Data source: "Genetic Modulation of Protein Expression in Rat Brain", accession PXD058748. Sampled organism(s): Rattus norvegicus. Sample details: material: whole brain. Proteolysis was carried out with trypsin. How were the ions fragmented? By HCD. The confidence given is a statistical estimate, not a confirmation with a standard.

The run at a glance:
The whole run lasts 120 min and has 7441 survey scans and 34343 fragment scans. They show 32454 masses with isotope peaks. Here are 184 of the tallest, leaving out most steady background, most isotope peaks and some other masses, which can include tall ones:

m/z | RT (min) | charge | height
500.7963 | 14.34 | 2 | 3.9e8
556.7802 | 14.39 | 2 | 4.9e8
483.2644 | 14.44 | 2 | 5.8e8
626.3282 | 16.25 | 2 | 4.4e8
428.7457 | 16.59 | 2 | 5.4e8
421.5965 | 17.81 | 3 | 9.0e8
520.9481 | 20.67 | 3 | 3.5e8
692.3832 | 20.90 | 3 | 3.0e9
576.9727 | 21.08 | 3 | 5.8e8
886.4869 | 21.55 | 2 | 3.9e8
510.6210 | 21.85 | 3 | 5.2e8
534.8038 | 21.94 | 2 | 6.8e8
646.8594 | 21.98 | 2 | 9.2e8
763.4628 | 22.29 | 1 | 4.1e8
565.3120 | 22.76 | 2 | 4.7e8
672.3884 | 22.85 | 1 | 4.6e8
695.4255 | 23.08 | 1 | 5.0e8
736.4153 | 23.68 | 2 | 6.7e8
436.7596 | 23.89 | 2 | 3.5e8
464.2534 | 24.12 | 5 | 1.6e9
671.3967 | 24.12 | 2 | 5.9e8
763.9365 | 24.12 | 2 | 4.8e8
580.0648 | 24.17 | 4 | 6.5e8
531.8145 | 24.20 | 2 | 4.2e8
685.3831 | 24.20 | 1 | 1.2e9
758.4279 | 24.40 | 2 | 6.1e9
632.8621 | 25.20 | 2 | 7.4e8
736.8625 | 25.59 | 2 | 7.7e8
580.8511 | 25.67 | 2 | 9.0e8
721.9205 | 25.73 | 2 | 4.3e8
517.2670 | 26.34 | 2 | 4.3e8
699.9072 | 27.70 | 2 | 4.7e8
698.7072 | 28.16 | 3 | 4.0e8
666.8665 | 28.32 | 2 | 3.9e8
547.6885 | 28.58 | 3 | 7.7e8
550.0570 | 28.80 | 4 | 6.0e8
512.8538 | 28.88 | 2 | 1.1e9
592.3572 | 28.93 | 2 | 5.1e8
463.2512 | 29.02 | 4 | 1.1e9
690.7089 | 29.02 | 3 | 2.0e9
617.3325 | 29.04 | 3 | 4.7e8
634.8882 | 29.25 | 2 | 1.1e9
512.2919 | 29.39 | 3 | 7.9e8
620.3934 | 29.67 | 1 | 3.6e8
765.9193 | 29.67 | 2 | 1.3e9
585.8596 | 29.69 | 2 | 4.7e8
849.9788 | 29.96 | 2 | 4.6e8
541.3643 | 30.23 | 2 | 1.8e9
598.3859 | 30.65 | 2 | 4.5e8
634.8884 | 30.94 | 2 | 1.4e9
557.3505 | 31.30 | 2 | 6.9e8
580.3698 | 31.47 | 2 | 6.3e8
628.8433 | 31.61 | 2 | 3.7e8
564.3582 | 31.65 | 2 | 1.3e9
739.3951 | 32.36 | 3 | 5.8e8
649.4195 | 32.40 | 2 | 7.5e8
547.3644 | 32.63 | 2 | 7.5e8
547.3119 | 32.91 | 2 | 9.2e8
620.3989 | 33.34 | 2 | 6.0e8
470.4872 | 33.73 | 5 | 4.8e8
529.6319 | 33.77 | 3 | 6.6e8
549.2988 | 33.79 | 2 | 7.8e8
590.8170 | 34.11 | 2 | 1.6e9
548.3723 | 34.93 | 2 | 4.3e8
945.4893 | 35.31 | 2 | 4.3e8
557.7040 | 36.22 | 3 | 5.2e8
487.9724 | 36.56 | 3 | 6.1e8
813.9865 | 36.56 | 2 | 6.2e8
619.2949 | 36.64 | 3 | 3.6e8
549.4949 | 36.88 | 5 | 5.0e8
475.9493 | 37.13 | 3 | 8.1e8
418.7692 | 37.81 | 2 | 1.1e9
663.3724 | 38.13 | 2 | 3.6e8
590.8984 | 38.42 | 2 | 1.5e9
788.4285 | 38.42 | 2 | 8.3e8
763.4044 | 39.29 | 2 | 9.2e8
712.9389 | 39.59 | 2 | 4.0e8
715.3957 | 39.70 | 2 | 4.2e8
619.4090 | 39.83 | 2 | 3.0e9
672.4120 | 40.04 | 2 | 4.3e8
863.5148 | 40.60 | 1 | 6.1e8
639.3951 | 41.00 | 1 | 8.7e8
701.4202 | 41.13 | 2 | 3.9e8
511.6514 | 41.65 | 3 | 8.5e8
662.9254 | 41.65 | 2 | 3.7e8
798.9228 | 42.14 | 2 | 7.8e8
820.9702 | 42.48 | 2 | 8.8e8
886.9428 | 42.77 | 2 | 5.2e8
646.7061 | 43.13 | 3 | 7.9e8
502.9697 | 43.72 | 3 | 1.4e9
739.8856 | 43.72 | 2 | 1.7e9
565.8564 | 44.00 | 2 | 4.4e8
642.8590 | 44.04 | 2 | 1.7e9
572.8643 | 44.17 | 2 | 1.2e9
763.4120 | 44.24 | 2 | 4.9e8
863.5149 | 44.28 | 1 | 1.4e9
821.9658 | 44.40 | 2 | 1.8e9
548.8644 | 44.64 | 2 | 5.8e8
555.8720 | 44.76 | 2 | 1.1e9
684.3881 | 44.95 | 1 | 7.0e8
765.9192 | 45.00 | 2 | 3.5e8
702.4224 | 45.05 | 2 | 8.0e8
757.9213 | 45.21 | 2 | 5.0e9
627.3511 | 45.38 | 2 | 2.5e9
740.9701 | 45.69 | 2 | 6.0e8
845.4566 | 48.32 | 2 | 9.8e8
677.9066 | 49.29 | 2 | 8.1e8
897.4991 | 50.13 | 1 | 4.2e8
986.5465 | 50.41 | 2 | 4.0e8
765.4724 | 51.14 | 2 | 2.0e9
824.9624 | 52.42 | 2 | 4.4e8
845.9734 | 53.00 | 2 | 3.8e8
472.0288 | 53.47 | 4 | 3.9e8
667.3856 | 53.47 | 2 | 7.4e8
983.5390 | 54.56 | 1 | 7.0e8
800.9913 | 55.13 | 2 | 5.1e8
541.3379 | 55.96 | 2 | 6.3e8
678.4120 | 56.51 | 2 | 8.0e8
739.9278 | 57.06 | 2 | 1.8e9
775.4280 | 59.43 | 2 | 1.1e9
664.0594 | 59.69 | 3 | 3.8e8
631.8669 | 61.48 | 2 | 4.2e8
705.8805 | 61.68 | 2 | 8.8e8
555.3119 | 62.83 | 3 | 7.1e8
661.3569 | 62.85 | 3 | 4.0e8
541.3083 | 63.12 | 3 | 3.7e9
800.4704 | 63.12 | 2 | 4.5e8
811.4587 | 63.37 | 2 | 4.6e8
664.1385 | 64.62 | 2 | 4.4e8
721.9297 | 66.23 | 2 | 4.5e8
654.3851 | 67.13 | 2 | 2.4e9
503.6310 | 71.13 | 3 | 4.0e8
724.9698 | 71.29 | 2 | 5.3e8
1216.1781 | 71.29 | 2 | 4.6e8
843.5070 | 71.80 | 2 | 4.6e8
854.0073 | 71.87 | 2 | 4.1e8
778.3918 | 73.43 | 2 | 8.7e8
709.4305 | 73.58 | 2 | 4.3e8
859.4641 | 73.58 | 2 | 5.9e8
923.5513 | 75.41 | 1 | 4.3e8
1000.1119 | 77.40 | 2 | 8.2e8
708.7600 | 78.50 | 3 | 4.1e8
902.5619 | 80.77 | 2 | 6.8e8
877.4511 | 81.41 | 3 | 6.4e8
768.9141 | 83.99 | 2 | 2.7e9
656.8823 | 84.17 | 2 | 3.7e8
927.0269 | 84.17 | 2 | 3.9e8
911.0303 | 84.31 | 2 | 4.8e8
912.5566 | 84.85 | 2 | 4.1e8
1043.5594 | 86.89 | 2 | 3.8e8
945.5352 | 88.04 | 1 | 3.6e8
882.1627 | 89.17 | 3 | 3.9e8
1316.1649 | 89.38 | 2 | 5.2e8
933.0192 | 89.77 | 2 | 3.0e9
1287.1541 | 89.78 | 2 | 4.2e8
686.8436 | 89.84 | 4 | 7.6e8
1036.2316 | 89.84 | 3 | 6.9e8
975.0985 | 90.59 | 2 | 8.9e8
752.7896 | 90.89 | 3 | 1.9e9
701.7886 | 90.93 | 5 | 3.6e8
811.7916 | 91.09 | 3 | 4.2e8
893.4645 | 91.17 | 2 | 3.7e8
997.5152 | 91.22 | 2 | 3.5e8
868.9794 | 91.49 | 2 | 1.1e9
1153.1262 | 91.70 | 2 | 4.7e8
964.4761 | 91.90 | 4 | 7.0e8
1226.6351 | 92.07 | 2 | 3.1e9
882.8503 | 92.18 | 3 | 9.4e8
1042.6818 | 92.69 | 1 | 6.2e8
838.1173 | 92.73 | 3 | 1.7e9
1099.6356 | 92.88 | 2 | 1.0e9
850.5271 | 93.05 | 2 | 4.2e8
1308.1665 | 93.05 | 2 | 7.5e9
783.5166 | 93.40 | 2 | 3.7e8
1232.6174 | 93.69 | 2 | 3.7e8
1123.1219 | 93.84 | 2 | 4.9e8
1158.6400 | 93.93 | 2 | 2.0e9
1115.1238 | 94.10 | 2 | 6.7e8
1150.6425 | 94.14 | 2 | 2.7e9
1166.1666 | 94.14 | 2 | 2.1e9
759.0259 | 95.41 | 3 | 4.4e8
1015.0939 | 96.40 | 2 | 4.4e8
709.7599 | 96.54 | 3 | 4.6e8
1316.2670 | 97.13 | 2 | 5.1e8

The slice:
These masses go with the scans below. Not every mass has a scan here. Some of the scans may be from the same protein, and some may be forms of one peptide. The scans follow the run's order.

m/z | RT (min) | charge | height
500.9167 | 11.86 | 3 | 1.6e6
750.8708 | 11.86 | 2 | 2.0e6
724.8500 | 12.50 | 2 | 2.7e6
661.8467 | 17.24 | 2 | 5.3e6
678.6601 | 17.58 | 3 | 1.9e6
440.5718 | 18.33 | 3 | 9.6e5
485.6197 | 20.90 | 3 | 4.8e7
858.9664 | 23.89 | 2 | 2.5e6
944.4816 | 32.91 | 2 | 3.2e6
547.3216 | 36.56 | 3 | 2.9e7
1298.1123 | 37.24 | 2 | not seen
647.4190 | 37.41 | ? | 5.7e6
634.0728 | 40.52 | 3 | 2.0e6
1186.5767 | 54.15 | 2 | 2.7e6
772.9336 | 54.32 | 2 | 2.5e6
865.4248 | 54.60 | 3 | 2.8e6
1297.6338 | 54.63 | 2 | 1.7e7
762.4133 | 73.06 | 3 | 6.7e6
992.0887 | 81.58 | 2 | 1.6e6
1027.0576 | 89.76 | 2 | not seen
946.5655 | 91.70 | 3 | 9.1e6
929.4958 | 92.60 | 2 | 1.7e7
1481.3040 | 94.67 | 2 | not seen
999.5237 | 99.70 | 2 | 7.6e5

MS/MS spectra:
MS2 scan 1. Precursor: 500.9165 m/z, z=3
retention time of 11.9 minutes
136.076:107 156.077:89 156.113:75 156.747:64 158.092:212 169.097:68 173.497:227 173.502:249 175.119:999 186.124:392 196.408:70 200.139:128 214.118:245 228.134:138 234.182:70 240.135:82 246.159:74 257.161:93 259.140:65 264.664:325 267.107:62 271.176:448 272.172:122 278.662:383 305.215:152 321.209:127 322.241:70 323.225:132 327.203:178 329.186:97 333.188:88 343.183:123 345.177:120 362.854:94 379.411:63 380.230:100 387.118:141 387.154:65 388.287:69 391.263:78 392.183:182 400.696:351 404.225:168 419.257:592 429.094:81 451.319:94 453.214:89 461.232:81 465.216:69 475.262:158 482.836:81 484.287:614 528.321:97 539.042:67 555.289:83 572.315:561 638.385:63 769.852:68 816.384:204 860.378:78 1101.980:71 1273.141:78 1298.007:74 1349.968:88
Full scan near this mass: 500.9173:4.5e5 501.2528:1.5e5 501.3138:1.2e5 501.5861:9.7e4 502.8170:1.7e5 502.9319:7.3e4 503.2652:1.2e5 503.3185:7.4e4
Putative IDs:
1. [TMTpro]-NHEDEPAAGTR (confidence 0.99)
Identified fragments: 158.092 [y1-NH3]; 169.097 [int(PA)]; 175.119 [y1]; 240.135 [int(PAA)]; 259.140 [y2-NH3]; 267.107 [int(HE)]; 278.662 [b2++]; 305.215 [whole tag]; 333.188 [y3]; 343.183 [b3++]; 391.263 [a1]; 392.183 [b4-NH3++]; 400.696 [b4++]; 404.225 [y4]; 419.257 [b1]; 465.216 [b5++]; 475.262 [y5]; 528.321 [a2]; 555.289 [y6-NH3]; 572.315 [y6]; 816.384 [y8]

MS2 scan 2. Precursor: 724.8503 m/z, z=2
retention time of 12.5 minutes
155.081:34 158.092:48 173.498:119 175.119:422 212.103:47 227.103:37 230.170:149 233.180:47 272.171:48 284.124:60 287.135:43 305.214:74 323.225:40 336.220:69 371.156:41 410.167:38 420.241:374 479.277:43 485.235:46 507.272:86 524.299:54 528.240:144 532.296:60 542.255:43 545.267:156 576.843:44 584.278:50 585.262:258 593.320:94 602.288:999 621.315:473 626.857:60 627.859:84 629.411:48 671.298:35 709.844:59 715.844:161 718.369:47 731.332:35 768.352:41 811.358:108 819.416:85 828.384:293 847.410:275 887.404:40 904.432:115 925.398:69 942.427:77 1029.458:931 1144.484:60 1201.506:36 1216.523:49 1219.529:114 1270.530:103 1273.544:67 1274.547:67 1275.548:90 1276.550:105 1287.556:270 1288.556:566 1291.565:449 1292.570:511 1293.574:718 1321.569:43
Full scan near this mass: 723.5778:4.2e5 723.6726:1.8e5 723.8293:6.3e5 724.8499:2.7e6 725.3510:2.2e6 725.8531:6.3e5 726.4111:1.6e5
Putative IDs:
1. [TMTpro]-DSNPEGPGSER (confidence 0.99)
Identified fragments: 155.081 [int(GP)]; 158.092 [y1-NH3]; 175.119 [y1]; 212.103 [int(NP)]; 227.103 [int(PE)]; 284.124 [int(PEG)]; 287.135 [y2-NH3]; 305.214 [whole tag]; 371.156 [int(PGSE)]; 420.241 [b1]; 479.277 [a2]; 507.272 [b2]; 528.240 [y5-NH3]; 545.267 [y5]; 584.278 [y6-H2O]; 585.262 [y6-NH3]; 593.320 [a3]; 602.288 [y6]; 621.315 [b3]; 715.844 [precursor-H2O++]; 718.369 [b4]; 731.332 [y7]; 811.358 [y8-NH3]; 819.416 [a5]; 828.384 [y8]; 847.410 [b5]; 887.404 [b6-NH3]; 904.432 [b6]; 925.398 [y9-NH3]; 942.427 [y9]; 1029.458 [y10]

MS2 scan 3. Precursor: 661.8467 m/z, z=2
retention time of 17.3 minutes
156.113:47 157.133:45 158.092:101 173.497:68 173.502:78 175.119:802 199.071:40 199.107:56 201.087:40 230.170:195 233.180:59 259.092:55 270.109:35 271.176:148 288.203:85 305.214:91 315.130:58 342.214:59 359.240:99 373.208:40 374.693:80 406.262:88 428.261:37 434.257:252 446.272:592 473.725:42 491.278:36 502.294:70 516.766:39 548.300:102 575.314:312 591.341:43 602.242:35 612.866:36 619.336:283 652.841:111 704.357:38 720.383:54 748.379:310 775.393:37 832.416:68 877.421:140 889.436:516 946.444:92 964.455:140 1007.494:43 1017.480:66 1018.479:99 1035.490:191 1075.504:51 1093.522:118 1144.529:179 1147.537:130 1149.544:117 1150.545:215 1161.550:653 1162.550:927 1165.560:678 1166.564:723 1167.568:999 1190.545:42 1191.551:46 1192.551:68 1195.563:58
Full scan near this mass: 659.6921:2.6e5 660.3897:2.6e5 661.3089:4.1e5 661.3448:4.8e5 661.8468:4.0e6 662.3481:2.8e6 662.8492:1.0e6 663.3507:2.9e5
Putative IDs:
1. [TMTpro]-EGGAEESAIR (confidence 0.99)
Identified fragments: 158.092 [y1-NH3]; 175.119 [y1]; 201.087 [int(AE)]; 259.092 [int(EE)]; 271.176 [y2-NH3]; 288.203 [y2]; 305.214 [whole tag]; 315.130 [int(GGAE)]; 342.214 [y3-NH3]; 359.240 [y3]; 406.262 [a1]; 428.261 [y4-H2O]; 434.257 [b1]; 446.272 [y4]; 491.278 [b2]; 548.300 [b3]; 575.314 [y5]; 591.341 [a4]; 619.336 [b4]; 652.841 [precursor-H2O++]; 704.357 [y6]; 720.383 [a5]; 748.379 [b5]; 775.393 [y7]; 832.416 [y8]; 877.421 [b6]; 889.436 [y9]; 946.444 [b7-H2O]; 964.455 [b7]; 1007.494 [a8]; 1017.480 [b8-H2O]; 1035.490 [b8]

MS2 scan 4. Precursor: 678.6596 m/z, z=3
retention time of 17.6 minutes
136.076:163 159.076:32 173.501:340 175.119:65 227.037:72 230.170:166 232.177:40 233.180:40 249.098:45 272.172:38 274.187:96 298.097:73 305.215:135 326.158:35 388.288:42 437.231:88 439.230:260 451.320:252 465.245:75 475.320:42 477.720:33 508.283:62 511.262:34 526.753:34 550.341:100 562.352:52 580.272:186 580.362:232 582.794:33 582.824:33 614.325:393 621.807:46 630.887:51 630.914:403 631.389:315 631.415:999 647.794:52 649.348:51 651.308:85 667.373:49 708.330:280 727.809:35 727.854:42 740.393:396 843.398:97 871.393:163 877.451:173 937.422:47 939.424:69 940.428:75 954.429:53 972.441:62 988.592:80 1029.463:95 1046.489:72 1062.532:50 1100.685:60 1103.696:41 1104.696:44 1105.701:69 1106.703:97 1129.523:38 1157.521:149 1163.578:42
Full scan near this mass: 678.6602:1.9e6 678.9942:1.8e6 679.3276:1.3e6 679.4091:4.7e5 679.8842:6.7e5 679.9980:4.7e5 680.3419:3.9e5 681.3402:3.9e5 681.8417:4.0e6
Putative IDs:
1. [TMTpro]-C[Carbamidomethyl]DAGYTGQHC[Carbamidomethyl]EK[TMTpro] (confidence 0.99)
Identified fragments: 136.076 [imm(Y)]; 305.215 [whole tag]; 439.230 [y4++]; 451.320 [y1]; 465.245 [b1]; 562.352 [y2-H2O]; 580.272 [b2]; 580.362 [y2]; 647.794 [b9++]; 651.308 [b3]; 708.330 [b4]; 727.809 [b10++]; 727.854 [y10++]; 740.393 [y3]; 843.398 [a5]; 871.393 [b5]; 877.451 [y4]; 954.429 [b6-H2O]; 972.441 [b6]; 1029.463 [b7]; 1062.532 [y6]; 1129.523 [a8]; 1157.521 [b8]; 1163.578 [y7]

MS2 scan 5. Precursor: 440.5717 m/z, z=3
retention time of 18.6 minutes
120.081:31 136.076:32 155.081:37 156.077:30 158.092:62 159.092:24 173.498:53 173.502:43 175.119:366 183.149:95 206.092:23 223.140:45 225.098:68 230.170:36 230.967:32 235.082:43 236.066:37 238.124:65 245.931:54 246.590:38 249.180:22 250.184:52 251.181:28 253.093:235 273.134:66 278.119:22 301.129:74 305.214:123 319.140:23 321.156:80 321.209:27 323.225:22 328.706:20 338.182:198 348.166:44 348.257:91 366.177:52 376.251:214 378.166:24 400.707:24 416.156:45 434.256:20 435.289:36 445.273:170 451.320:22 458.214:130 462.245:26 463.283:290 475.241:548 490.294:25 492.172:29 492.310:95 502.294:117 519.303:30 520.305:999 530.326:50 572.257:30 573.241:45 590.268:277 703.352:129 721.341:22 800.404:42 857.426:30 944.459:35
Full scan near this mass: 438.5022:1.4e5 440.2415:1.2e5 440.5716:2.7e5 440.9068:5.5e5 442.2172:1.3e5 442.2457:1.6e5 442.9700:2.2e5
Putative IDs:
1. [TMTpro]-ASGPIDHYR (confidence 0.99)
Identified fragments: 136.076 [imm(Y)]; 155.081 [int(GP)]; 158.092 [y1-NH3]; 175.119 [y1]; 225.098 [int(DH-CO)]; 238.124 [y3++]; 253.093 [int(DH)]; 273.134 [int(HY-CO)]; 301.129 [int(HY)]; 305.214 [whole tag]; 321.156 [y2-NH3]; 338.182 [y2]; 348.257 [a1]; 366.177 [int(IDH)]; 376.251 [b1]; 400.707 [y6++]; 416.156 [int(DHY)]; 435.289 [a2]; 445.273 [b2-H2O]; 458.214 [y3-NH3]; 463.283 [b2]; 475.241 [y3]; 492.310 [a3]; 502.294 [b3-H2O]; 520.305 [b3]; 572.257 [y4-H2O]; 573.241 [y4-NH3]; 590.268 [y4]; 703.352 [y5]; 800.404 [y6]; 857.426 [y7]; 944.459 [y8]

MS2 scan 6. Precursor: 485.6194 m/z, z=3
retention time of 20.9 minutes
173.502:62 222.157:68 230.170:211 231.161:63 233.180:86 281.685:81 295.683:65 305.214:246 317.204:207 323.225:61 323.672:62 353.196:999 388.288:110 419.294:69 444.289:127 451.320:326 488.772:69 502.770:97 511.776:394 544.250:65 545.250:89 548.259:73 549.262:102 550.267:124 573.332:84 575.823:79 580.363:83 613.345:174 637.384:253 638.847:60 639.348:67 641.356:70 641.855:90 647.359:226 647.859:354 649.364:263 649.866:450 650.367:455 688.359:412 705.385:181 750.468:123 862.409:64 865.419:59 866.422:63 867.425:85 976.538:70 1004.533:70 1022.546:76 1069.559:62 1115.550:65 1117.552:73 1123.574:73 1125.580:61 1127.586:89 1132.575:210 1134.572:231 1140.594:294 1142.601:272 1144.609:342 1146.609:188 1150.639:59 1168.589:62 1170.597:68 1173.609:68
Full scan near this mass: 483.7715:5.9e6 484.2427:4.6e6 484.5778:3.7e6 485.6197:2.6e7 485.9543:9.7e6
Putative IDs:
1. [TMTpro]-REDLGEK[TMTpro] (confidence 0.99)
Identified fragments: 231.161 [b1++]; 295.683 [b2++]; 305.214 [whole tag]; 353.196 [b3++]; 451.320 [y1]; 488.772 [y6-H2O++]; 502.770 [b6++]; 573.332 [b2-NH3]; 580.363 [y2]; 637.384 [y3]; 688.359 [b3-NH3]; 705.385 [b3]; 750.468 [y4]; 976.538 [a6]; 1004.533 [b6]

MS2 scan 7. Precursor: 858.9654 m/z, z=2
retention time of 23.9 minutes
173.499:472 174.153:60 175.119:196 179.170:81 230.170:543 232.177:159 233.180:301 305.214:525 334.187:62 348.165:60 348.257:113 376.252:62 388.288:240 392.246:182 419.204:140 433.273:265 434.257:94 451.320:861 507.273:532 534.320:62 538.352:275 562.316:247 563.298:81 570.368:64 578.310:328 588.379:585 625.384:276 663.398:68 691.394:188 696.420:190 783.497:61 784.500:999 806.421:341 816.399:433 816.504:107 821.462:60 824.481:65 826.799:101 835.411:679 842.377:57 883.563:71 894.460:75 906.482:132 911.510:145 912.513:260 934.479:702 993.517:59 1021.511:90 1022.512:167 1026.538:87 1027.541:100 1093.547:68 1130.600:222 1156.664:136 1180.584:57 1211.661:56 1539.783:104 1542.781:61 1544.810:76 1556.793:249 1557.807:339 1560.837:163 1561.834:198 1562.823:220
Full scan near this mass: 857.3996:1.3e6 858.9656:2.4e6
Putative IDs:
1. [TMTpro]-SDAIDSQASSK[TMTpro] (confidence 0.99)
Identified fragments: 305.214 [whole tag]; 392.246 [b1]; 451.320 [y1]; 507.273 [b2]; 538.352 [y2]; 578.310 [b3]; 625.384 [y3]; 663.398 [a4]; 691.394 [b4]; 696.420 [y4]; 806.421 [b5]; 824.481 [y5]; 911.510 [y6]; 993.517 [a7]; 1021.511 [b7]; 1026.538 [y7]; 1027.541 [y7 13C]

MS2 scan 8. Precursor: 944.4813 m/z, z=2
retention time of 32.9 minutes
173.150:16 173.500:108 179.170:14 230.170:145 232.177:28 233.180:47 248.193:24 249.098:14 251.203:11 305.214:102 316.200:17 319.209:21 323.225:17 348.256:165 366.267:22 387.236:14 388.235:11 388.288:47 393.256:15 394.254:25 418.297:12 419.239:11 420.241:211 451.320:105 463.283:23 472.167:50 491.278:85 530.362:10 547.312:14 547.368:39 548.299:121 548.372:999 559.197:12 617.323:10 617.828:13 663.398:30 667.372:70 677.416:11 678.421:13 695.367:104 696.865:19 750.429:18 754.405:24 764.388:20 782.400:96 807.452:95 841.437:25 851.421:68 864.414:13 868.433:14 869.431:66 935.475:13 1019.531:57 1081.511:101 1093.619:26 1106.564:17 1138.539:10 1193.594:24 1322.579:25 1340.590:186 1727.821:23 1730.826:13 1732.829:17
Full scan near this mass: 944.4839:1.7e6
Putative IDs:
1. [TMTpro]-DAGFSSPDGSDPK[TMTpro] (confidence 0.99)
Identified fragments: 305.214 [whole tag]; 420.241 [b1]; 451.320 [y1]; 463.283 [a2]; 472.167 [int(PDGSD)]; 491.278 [b2]; 530.362 [y2-H2O]; 548.299 [b3]; 548.372 [y2]; 663.398 [y3]; 667.372 [a4]; 695.367 [b4]; 750.429 [y4]; 754.405 [a5]; 764.388 [b5-H2O]; 782.400 [b5]; 807.452 [y5]; 841.437 [a6]; 851.421 [b6-H2O]; 869.431 [b6]; 935.475 [precursor-H2O++]; 1019.531 [y7]; 1081.511 [b8]; 1106.564 [y8]; 1138.539 [b9]; 1193.594 [y9]; 1322.579 [b11-H2O]; 1340.590 [b11]

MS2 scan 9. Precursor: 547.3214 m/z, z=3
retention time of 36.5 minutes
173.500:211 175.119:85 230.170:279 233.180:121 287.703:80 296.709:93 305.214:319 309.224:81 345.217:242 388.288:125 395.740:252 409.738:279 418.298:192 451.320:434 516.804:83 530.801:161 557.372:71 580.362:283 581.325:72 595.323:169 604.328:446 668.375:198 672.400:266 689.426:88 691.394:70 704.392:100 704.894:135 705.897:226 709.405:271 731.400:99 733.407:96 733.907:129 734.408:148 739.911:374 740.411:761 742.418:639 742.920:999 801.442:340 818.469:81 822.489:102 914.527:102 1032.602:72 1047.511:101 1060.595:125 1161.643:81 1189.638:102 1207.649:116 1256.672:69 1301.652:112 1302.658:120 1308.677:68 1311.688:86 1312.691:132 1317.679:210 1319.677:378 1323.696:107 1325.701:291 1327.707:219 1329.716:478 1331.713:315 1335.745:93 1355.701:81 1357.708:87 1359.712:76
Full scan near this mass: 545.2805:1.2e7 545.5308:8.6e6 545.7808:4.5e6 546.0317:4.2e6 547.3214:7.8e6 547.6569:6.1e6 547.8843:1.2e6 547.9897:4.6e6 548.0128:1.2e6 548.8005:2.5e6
Putative IDs:
1. [TMTpro]-LRDEIEEK[TMTpro] (confidence 0.99)
Identified fragments: 287.703 [b2++]; 305.214 [whole tag]; 345.217 [b3++]; 409.738 [b4++]; 418.298 [b1]; 451.320 [y1]; 530.801 [b6++]; 557.372 [b2-NH3]; 580.362 [y2]; 595.323 [b7++]; 672.400 [b3-NH3]; 689.426 [b3]; 691.394 [y3-H2O]; 709.405 [y3]; 801.442 [b4-NH3]; 818.469 [b4]; 822.489 [y4]; 914.527 [b5-NH3]; 1032.602 [a6]; 1060.595 [b6]; 1161.643 [a7]; 1189.638 [b7]

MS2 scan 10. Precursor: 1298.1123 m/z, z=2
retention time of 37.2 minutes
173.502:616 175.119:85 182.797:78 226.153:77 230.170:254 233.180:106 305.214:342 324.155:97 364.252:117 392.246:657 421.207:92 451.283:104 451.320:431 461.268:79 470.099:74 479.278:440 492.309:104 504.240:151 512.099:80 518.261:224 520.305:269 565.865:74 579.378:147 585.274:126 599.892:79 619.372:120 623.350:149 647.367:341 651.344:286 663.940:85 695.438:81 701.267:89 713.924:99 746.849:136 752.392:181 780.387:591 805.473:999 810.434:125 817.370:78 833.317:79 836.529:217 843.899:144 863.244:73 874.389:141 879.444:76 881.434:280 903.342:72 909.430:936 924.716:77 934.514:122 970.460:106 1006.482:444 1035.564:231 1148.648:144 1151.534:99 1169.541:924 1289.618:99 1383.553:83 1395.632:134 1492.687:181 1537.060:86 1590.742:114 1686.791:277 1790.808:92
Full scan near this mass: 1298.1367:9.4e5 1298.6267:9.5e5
Putative IDs:
1. [TMTpro]-SQMEEPPPPEPPTGPSEAEER (confidence 0.99)
Identified fragments: 175.119 [y1]; 305.214 [whole tag]; 324.155 [int(EPP)]; 364.252 [a1]; 392.246 [b1]; 421.207 [int(EPPP)]; 492.309 [a2]; 504.240 [y4]; 518.261 [int(PPPPE)]; 520.305 [b2]; 585.274 [y11++]; 623.350 [a3]; 651.344 [b3]; 746.849 [y14++]; 752.392 [a4]; 780.387 [b4]; 817.370 [y7]; 843.899 [y16++]; 874.389 [y8]; 881.434 [a5]; 909.430 [b5]; 1006.482 [b6]; 1151.534 [y11-H2O]; 1169.541 [y11]; 1395.632 [y13]; 1492.687 [y14]; 1686.791 [y16]

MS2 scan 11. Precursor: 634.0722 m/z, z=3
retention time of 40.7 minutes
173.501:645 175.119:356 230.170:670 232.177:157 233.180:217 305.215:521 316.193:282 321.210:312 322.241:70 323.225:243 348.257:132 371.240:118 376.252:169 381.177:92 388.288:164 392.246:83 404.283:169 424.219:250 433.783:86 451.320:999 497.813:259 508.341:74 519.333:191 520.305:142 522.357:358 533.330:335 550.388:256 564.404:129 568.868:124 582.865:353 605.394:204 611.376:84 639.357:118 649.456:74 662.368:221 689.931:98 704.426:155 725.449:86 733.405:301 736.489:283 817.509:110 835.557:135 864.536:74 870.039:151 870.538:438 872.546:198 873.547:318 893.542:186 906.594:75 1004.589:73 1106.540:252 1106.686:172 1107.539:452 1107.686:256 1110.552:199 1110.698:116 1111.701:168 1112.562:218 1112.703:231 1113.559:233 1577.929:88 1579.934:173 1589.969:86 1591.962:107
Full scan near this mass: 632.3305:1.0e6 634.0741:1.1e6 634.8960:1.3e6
Putative IDs:
1. [TMTpro]-K[TMTpro]EQAVTLAK[TMTpro] (confidence 0.99)
Identified fragments: 305.215 [whole tag]; 433.783 [b2++]; 451.320 [y1]; 497.813 [b3++]; 522.357 [y2]; 533.330 [b4++]; 582.865 [b5++]; 689.931 [b7++]; 725.449 [b8++]; 736.489 [y4]; 835.557 [y5]; 906.594 [y6]

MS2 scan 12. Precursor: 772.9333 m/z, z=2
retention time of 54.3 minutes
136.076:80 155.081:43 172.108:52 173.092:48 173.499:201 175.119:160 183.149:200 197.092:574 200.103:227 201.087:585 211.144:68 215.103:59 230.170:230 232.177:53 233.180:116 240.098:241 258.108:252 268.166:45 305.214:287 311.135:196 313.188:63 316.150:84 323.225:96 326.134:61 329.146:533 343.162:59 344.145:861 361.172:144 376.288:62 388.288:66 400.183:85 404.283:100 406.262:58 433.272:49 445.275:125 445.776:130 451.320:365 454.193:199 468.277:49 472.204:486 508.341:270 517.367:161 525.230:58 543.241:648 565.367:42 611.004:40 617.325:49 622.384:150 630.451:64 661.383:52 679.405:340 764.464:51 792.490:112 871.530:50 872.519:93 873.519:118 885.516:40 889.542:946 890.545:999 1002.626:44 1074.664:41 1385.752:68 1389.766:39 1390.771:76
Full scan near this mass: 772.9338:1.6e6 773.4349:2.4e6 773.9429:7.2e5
Putative IDs:
1. [Acetyl]-TAEQALPLGNGK[TMTpro] (confidence 0.99)
Identified fragments: 172.108 [int(QA-CO)]; 173.092 [int(AE-CO)]; 183.149 [int(LP-CO)]; 197.092 [b2-H2O]; 200.103 [int(QA)]; 201.087 [int(AE)]; 211.144 [int(LP)]; 215.103 [b2]; 240.098 [int(EQ-H2O)]; 258.108 [int(EQ)]; 268.166 [int(PLG)]; 305.214 [whole tag]; 311.135 [int(AEQ-H2O)]; 313.188 [int(QAL)]; 316.150 [a3]; 326.134 [b3-H2O]; 329.146 [int(AEQ)]; 344.145 [b3]; 400.183 [int(AEQA)]; 445.275 [y6++]; 445.776 [y6++ 13C]; 451.320 [y1]; 454.193 [b4-H2O]; 472.204 [b4]; 508.341 [y2]; 525.230 [b5-H2O]; 543.241 [b5]; 622.384 [y3]; 679.405 [y4]; 792.490 [y5]; 872.519 [y6-NH3]; 889.542 [y6]; 890.545 [y6 13C]; 1002.626 [y7]

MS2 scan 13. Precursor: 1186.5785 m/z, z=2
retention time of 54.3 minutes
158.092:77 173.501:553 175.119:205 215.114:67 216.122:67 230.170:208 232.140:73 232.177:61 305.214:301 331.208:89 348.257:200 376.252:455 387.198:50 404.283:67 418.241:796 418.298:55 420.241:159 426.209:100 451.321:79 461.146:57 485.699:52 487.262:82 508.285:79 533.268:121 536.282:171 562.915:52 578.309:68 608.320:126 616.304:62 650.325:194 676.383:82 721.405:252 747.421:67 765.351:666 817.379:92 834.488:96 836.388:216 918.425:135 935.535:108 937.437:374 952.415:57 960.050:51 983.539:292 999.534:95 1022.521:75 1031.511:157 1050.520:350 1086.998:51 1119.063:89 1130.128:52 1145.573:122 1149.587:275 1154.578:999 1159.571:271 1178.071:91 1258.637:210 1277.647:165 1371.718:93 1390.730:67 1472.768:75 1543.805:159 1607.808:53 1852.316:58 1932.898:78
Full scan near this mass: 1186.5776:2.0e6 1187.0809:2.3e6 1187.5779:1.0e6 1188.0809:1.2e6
Putative IDs:
1. [TMTpro]-AC[Carbamidomethyl]NDATLVQITSNM[Oxidation]DSVGR (confidence 0.99)
Identified fragments: 158.092 [y1-NH3]; 175.119 [y1]; 215.114 [y2-NH3]; 232.140 [y2]; 305.214 [whole tag]; 331.208 [y3]; 348.257 [a1]; 376.252 [b1]; 418.241 [y4]; 461.146 [int(C[Carbamidomethyl]NDA)]; 508.285 [a2]; 533.268 [y5]; 536.282 [b2]; 616.304 [y6-CH4SO]; 650.325 [b3]; 765.351 [b4]; 817.379 [y8-CH4SO]; 836.388 [b5]; 918.425 [y9-CH4SO]; 937.437 [b6]; 1022.521 [a7]; 1031.511 [y10-CH4SO]; 1050.520 [b7]; 1149.587 [b8]; 1154.578 [precursor-CH4SO++]; 1159.571 [y11-CH4SO]; 1178.071 [precursor-NH3++]; 1258.637 [y12-CH4SO]; 1277.647 [b9]; 1371.718 [y13-CH4SO]; 1390.730 [b10]; 1472.768 [y14-CH4SO]; 1543.805 [y15-CH4SO]; 1607.808 [y15]; 1932.898 [y18-CH4SO]

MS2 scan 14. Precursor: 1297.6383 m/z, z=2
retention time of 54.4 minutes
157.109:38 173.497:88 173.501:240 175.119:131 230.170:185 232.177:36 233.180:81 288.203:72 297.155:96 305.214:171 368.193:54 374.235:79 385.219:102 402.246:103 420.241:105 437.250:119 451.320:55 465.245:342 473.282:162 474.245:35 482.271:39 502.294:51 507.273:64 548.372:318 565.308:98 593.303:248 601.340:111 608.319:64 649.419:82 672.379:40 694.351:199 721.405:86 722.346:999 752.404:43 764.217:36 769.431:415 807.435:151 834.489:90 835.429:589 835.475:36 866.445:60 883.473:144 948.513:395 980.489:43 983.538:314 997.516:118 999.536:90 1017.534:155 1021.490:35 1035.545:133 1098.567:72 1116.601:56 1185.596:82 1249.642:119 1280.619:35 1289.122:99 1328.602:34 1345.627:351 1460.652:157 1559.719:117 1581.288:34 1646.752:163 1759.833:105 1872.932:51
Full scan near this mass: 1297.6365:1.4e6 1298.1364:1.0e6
Putative IDs:
1. [TMTpro]-C[Carbamidomethyl]QEILSVDC[Carbamidomethyl]STNNPAQANLR (confidence 0.99)
Identified fragments: 157.109 [y1-H2O]; 175.119 [y1]; 288.203 [y2]; 297.155 [int(PAQ)]; 305.214 [whole tag]; 368.193 [int(PAQA)]; 385.219 [y3-NH3]; 402.246 [y3]; 437.250 [a1]; 465.245 [b1]; 473.282 [y4]; 565.308 [a2]; 593.303 [b2]; 601.340 [y5]; 672.379 [y6]; 694.351 [a3]; 722.346 [b3]; 752.404 [y7-NH3]; 769.431 [y7]; 807.435 [a4]; 835.429 [b4]; 866.445 [y8-NH3]; 883.473 [y8]; 948.513 [b5]; 980.489 [y9-NH3]; 997.516 [y9]; 1017.534 [b6-H2O]; 1035.545 [b6]; 1098.567 [y10]; 1116.601 [b7-H2O]; 1185.596 [y11]; 1249.642 [b8]; 1289.122 [precursor-NH3++]; 1328.602 [y12-NH3]; 1345.627 [y12]; 1460.652 [y13]; 1559.719 [y14]; 1646.752 [y15]; 1759.833 [y16]; 1872.932 [y17]

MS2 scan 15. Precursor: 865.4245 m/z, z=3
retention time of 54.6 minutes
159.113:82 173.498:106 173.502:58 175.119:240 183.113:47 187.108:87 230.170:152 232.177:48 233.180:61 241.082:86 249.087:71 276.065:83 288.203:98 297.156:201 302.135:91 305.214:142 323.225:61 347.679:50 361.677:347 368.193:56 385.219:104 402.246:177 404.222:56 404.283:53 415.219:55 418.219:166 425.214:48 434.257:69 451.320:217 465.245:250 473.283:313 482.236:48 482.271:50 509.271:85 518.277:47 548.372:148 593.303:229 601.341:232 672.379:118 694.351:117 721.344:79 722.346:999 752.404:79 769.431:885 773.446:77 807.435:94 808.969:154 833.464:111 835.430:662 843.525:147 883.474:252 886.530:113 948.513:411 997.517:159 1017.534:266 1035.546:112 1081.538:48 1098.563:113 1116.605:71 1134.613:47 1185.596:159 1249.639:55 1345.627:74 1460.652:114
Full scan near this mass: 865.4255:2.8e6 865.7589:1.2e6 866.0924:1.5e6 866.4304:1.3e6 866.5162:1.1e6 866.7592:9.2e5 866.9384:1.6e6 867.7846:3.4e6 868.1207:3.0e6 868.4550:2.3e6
The same neutral mass as scan 14, at another charge and at about the same time. Shared peaks include scan 14's y6, y7, y8, y9, y10, y11, y12 and y13.
Putative IDs:
1. [TMTpro]-C[Carbamidomethyl]QEILSVDC[Carbamidomethyl]STNNPAQANLR (confidence 0.99)
Identified fragments: 159.113 [int(SV-CO)]; 175.119 [y1]; 187.108 [int(SV)]; 276.065 [int(DC[Carbamidomethyl])]; 288.203 [y2]; 297.156 [int(PAQ)]; 302.135 [int(SVD)]; 305.214 [whole tag]; 368.193 [int(PAQA)]; 385.219 [y7++]; 402.246 [y3]; 415.219 [int(LSVD)]; 465.245 [b1]; 473.283 [y4]; 482.236 [int(PAQAN)]; 593.303 [b2]; 601.341 [y5]; 672.379 [y6]; 694.351 [a3]; 722.346 [b3]; 752.404 [y7-NH3]; 769.431 [y7]; 807.435 [a4]; 835.430 [b4]; 883.474 [y8]; 948.513 [b5]; 997.517 [y9]; 1017.534 [b6-H2O]; 1035.546 [b6]; 1081.538 [y10-NH3]; 1098.563 [y10]; 1116.605 [b7-H2O]; 1134.613 [b7]; 1185.596 [y11]; 1249.639 [b8]; 1345.627 [y12]; 1460.652 [y13]

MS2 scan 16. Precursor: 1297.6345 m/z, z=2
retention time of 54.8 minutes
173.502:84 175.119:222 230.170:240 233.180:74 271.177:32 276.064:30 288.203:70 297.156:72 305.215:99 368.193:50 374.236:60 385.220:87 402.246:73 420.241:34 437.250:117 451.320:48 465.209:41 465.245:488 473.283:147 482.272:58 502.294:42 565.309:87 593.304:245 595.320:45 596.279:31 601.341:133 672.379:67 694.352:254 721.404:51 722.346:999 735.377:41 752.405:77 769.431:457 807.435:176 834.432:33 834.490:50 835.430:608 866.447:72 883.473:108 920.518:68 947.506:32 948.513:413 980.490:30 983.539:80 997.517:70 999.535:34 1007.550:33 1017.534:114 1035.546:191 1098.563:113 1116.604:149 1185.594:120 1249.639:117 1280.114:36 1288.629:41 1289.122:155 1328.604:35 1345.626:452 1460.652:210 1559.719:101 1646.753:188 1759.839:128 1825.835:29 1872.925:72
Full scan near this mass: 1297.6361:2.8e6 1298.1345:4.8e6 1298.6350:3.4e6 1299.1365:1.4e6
The same neutral mass as scan 15, at another charge and at about the same time. Shared peaks include scan 15's y6, y7, y8, y9, y10, y11, y12 and y13.
Putative IDs:
1. [TMTpro]-C[Carbamidomethyl]QEILSVDC[Carbamidomethyl]STNNPAQANLR (confidence 0.99)
Identified fragments: 175.119 [y1]; 271.177 [y2-NH3]; 276.064 [int(DC[Carbamidomethyl])]; 288.203 [y2]; 297.156 [int(PAQ)]; 305.215 [whole tag]; 368.193 [int(PAQA)]; 385.220 [y3-NH3]; 402.246 [y3]; 437.250 [a1]; 465.245 [b1]; 473.283 [y4]; 565.309 [a2]; 593.304 [b2]; 595.320 [int(PAQANL)]; 601.341 [y5]; 672.379 [y6]; 694.352 [a3]; 722.346 [b3]; 752.405 [y7-NH3]; 769.431 [y7]; 807.435 [a4]; 835.430 [b4]; 866.447 [y8-NH3]; 883.473 [y8]; 920.518 [a5]; 948.513 [b5]; 980.490 [y9-NH3]; 997.517 [y9]; 1007.550 [a6]; 1017.534 [b6-H2O]; 1035.546 [b6]; 1098.563 [y10]; 1116.604 [b7-H2O]; 1185.594 [y11]; 1249.639 [b8]; 1288.629 [precursor-H2O++]; 1289.122 [precursor-NH3++]; 1328.604 [y12-NH3]; 1345.626 [y12]; 1460.652 [y13]; 1559.719 [y14]; 1646.753 [y15]; 1759.839 [y16]; 1825.835 [b13]; 1872.925 [y17]

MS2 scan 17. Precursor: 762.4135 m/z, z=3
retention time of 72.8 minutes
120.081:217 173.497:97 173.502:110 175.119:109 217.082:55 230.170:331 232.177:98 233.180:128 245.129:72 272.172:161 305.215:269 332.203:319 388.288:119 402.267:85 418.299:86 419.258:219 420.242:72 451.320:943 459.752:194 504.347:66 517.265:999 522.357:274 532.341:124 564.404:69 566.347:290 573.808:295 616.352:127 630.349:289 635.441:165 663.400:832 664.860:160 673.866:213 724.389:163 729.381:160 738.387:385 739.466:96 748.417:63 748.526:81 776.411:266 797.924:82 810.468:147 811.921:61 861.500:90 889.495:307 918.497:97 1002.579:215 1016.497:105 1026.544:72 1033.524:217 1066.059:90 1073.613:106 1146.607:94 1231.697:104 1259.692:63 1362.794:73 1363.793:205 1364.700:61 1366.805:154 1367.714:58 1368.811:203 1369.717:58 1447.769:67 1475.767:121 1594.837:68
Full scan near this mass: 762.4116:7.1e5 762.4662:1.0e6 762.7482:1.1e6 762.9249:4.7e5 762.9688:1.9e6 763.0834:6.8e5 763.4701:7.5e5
Putative IDs:
1. [TMTpro]-DRINDDLISEFPDK[TMTpro] (confidence 0.99)
Identified fragments: 120.081 [imm(F)]; 217.082 [int(SE)]; 245.129 [int(FP)]; 305.215 [whole tag]; 332.203 [y3++]; 420.242 [b1]; 451.320 [y1]; 459.752 [b5++]; 517.265 [b6++]; 566.347 [y2]; 573.808 [b7++]; 630.349 [b8++]; 663.400 [y3]; 664.860 [b9-H2O++]; 673.866 [b9++]; 729.381 [b10-H2O++]; 738.387 [b10++]; 810.468 [y4]; 811.921 [b11++]; 918.497 [b5]; 1016.497 [b6-NH3]; 1026.544 [y6]; 1033.524 [b6]; 1146.607 [b7]; 1231.697 [a8]; 1259.692 [b8]; 1447.769 [a10]; 1475.767 [b10]

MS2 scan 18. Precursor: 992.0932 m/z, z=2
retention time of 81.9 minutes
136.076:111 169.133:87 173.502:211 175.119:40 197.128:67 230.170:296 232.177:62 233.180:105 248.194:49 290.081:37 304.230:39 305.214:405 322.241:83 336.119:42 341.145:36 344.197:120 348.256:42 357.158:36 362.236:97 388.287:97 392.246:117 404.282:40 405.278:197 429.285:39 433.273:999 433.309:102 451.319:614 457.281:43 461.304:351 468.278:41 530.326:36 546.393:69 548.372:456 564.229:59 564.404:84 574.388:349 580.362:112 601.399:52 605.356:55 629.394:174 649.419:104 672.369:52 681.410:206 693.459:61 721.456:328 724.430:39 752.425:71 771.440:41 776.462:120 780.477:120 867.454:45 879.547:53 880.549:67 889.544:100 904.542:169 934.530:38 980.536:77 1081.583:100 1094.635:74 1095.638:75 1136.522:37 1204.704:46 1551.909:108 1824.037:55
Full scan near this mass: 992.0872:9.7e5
Putative IDs:
1. [TMTpro]-QPVFISQVVTEK[TMTpro] (confidence 0.99)
Identified fragments: 305.214 [whole tag]; 344.197 [int(PVF)]; 405.278 [a1]; 433.273 [b1]; 433.309 [y1-H2O]; 451.319 [y1]; 457.281 [int(PVFI)]; 530.326 [b2]; 580.362 [y2]; 601.399 [a3]; 629.394 [b3]; 672.369 [int(PVFISQ)]; 681.410 [y3]; 776.462 [b4]; 780.477 [y4]; 879.547 [y5]; 889.544 [b5]; 1094.635 [y7]; 1095.638 [y7 13C]

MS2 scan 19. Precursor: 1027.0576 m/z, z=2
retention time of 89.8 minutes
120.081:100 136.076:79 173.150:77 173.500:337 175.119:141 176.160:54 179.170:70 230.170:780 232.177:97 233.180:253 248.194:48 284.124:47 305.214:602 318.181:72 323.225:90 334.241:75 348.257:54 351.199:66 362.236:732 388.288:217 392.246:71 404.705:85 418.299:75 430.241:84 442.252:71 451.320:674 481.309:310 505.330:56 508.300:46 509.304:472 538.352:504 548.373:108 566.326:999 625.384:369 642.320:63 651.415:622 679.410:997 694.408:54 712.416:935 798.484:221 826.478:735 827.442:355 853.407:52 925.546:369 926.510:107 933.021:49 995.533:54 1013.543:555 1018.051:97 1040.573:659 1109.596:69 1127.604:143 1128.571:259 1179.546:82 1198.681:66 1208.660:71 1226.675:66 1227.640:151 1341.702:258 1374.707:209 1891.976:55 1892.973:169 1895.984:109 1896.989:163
Putative IDs:
1. [TMTpro]-GFGIFVDSVDSSSK[TMTpro] (confidence 0.99)
Identified fragments: 120.081 [imm(F)]; 305.214 [whole tag]; 318.181 [int(FGI)]; 334.241 [a1]; 362.236 [b1]; 451.320 [y1]; 481.309 [a2]; 509.304 [b2]; 538.352 [y2]; 566.326 [b3]; 625.384 [y3]; 651.415 [a4]; 679.410 [b4]; 694.408 [y4-H2O]; 712.416 [y4]; 798.484 [a5]; 826.478 [b5]; 827.442 [y5]; 925.546 [b6]; 926.510 [y6]; 995.533 [y7-H2O]; 1013.543 [y7]; 1018.051 [precursor-H2O++]; 1040.573 [b7]; 1109.596 [b8-H2O]; 1127.604 [b8]; 1128.571 [y8]; 1198.681 [a9]; 1208.660 [b9-H2O]; 1226.675 [b9]; 1227.640 [y9]; 1341.702 [b10]; 1374.707 [y10]

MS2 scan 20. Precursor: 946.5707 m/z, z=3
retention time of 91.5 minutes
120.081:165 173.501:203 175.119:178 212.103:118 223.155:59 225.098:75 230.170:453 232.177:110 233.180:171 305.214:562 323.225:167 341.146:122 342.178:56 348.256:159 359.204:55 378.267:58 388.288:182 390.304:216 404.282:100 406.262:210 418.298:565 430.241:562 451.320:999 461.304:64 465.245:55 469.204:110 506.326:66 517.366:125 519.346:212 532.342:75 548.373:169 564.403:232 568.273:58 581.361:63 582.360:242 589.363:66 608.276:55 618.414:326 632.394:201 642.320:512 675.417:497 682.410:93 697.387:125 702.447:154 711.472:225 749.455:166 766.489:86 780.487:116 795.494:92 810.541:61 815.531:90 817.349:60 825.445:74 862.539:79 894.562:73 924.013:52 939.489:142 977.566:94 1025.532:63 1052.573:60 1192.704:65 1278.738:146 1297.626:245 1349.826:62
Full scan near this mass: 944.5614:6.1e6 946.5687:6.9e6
Putative IDs:
1. [TMTpro]-LVDIK[TMTpro]GDPIPNEQVFIK[TMTpro] (confidence 0.99)
Identified fragments: 120.081 [imm(F)]; 305.214 [whole tag]; 341.146 [int(PNE)]; 390.304 [a1]; 418.298 [b1]; 451.320 [y1]; 469.204 [int(PNEQ)]; 517.366 [b2]; 564.403 [y2]; 568.273 [int(PNEQV)]; 632.394 [b3]; 675.417 [b7++]; 711.472 [y3]; 780.487 [b9++]; 810.541 [y4]; 1278.738 [y8]; 1349.826 [b7]

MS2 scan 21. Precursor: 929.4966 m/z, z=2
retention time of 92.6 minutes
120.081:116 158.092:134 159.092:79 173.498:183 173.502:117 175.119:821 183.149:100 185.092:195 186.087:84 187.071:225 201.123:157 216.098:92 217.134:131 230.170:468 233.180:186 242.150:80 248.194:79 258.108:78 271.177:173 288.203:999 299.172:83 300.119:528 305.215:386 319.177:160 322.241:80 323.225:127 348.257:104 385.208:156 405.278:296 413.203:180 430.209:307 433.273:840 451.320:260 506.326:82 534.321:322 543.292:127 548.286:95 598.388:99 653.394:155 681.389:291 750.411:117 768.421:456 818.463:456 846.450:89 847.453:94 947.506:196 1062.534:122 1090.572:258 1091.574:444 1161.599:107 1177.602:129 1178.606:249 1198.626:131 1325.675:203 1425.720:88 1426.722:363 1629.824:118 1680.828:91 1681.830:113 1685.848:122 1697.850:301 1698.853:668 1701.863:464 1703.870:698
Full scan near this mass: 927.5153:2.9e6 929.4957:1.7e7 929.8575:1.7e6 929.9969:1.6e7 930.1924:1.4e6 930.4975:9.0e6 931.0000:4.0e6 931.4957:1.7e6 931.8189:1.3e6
Putative IDs:
1. [TMTpro]-QTFSPFGQIMEIR (confidence 0.99)
Identified fragments: 120.081 [imm(F)]; 158.092 [y1-NH3]; 175.119 [y1]; 271.177 [y2-NH3]; 288.203 [y2]; 299.172 [int(GQI)]; 305.215 [whole tag]; 405.278 [a1]; 430.209 [int(PFGQ)]; 433.273 [b1]; 506.326 [a2]; 534.321 [b2]; 543.292 [int(PFGQI)]; 548.286 [y4]; 653.394 [a3]; 681.389 [b3]; 750.411 [b4-H2O]; 768.421 [b4]; 846.450 [y7]; 847.453 [y7 13C]; 1090.572 [y9]; 1177.602 [y10]; 1425.720 [y12]

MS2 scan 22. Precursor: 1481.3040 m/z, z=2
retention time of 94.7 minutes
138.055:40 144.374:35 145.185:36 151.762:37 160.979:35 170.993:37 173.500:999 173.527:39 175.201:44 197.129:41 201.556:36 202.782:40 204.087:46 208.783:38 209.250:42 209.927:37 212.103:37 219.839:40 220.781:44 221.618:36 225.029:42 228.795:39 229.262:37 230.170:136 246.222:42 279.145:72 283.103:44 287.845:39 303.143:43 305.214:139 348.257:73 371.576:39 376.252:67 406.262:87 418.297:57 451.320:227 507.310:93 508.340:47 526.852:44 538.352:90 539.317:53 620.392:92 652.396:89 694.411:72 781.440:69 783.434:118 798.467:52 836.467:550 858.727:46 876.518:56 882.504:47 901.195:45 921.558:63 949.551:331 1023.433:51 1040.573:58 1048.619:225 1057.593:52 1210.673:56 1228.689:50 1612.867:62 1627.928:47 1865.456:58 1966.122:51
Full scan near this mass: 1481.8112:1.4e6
Putative IDs:
1. [TMTpro]-TTLTDLVPGTEYGVGISAVMNSK[TMTpro] (confidence 0.99)
Identified fragments: 305.214 [whole tag]; 406.262 [b1]; 451.320 [y1]; 507.310 [b2]; 538.352 [y2]; 620.392 [b3]; 652.396 [y3]; 783.434 [y4]; 836.467 [b5]; 882.504 [y5]; 921.558 [a6]; 949.551 [b6]; 1040.573 [y7]; 1048.619 [b7]; 1210.673 [y9]

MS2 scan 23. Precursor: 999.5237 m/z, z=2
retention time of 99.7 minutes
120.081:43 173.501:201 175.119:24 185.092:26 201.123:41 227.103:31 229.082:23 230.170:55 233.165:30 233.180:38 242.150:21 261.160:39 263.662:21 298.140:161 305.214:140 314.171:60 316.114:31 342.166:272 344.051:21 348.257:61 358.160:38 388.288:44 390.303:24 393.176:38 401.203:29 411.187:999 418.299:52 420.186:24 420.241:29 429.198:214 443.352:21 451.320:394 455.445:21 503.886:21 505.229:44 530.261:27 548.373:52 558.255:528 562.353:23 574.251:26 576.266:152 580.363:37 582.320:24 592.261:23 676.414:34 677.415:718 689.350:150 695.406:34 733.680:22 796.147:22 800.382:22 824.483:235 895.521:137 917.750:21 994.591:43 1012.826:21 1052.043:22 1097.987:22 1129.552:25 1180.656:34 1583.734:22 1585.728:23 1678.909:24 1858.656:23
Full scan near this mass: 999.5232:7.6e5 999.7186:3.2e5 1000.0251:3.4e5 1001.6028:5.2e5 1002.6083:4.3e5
Putative IDs:
1. [Acetyl]-ADLSFIEDAVAFPEK[TMTpro] (confidence 0.99)
Identified fragments: 120.081 [imm(F)]; 201.123 [int(LS)]; 227.103 [int(PE)]; 229.082 [b2]; 233.165 [int(FI-CO)]; 242.150 [int(AVA)]; 261.160 [int(FI)]; 305.214 [whole tag]; 314.171 [a3]; 316.114 [int(EDA)]; 342.166 [b3]; 358.160 [int(IED)]; 401.203 [a4]; 411.187 [b4-H2O]; 429.198 [b4]; 451.320 [y1]; 505.229 [int(FIED)]; 558.255 [b5-H2O]; 562.353 [y2-H2O]; 576.266 [b5]; 580.363 [y2]; 582.320 [y8-NH3++]; 677.415 [y3]; 689.350 [b6]; 800.382 [b7-H2O]; 824.483 [y4]; 895.521 [y5]; 994.591 [y6]; 1180.656 [y8]

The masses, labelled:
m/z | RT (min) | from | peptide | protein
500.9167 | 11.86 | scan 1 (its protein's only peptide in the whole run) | [TMTpro]-NHEDEPAAGTR | Larp6 (rests on one peptide)
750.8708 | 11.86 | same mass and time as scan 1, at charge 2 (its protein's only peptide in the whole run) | [TMTpro]-NHEDEPAAGTR | Larp6 (rests on one peptide)
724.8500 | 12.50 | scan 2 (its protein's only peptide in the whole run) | [TMTpro]-DSNPEGPGSER | Tssc4 (rests on one peptide)
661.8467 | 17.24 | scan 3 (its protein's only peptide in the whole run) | [TMTpro]-EGGAEESAIR | Sec24c (rests on one peptide)
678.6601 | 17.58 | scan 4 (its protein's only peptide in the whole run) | [TMTpro]-C[Carbamidomethyl]DAGYTGQHC[Carbamidomethyl]EK[TMTpro] | Tmeff2 (rests on one peptide)
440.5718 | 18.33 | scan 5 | [TMTpro]-ASGPIDHYR | Tnr
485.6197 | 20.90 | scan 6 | [TMTpro]-REDLGEK[TMTpro] | Sec31a
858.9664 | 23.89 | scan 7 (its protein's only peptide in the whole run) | [TMTpro]-SDAIDSQASSK[TMTpro] | Spp1 (rests on one peptide)
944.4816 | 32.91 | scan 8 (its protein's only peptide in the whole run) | [TMTpro]-DAGFSSPDGSDPK[TMTpro] | Wdr48 (rests on one peptide)
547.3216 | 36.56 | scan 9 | [TMTpro]-LRDEIEEK[TMTpro] | Kif5c
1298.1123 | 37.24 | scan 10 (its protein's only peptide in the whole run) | [TMTpro]-SQMEEPPPPEPPTGPSEAEER | Golga2 (rests on one peptide)
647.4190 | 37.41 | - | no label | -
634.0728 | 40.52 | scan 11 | [TMTpro]-K[TMTpro]EQAVTLAK[TMTpro] | Sucla2
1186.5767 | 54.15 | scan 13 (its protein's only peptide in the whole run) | [TMTpro]-AC[Carbamidomethyl]NDATLVQITSNM[Oxidation]DSVGR | Gnb4 (rests on one peptide)
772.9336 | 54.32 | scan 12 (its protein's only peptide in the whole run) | [Acetyl]-TAEQALPLGNGK[TMTpro] | Slc6a11 (rests on one peptide)
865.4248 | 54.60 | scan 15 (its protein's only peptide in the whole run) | [TMTpro]-C[Carbamidomethyl]QEILSVDC[Carbamidomethyl]STNNPAQANLR | Clu (rests on one peptide)
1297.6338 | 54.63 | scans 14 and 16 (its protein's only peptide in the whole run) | [TMTpro]-C[Carbamidomethyl]QEILSVDC[Carbamidomethyl]STNNPAQANLR | Clu (rests on one peptide)
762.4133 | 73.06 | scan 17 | [TMTpro]-DRINDDLISEFPDK[TMTpro] | Dlg2
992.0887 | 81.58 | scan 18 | [TMTpro]-QPVFISQVVTEK[TMTpro] | Sec31a
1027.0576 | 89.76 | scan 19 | [TMTpro]-GFGIFVDSVDSSSK[TMTpro] | Rapgef2
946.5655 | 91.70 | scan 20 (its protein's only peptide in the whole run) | [TMTpro]-LVDIK[TMTpro]GDPIPNEQVFIK[TMTpro] | Mug1 (or a close relative) (rests on one peptide)
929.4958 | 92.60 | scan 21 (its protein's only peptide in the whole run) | [TMTpro]-QTFSPFGQIMEIR | Tial1 (rests on one peptide)
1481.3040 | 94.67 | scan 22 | [TMTpro]-TTLTDLVPGTEYGVGISAVMNSK[TMTpro] | Tnr
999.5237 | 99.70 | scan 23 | [Acetyl]-ADLSFIEDAVAFPEK[TMTpro] | Ca8

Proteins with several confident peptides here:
- Scans 5 and 22: 2 peptides of Tenascin-R (Tnr, Q05546). These scans cover residues 650-672 and 708-716 of its 1356 residues.
- Scans 6 and 18: 2 peptides of Protein transport protein Sec31A (Sec31a, Q9Z2Q1). These scans cover residues 424-435 and 496-502 of its 1249 residues.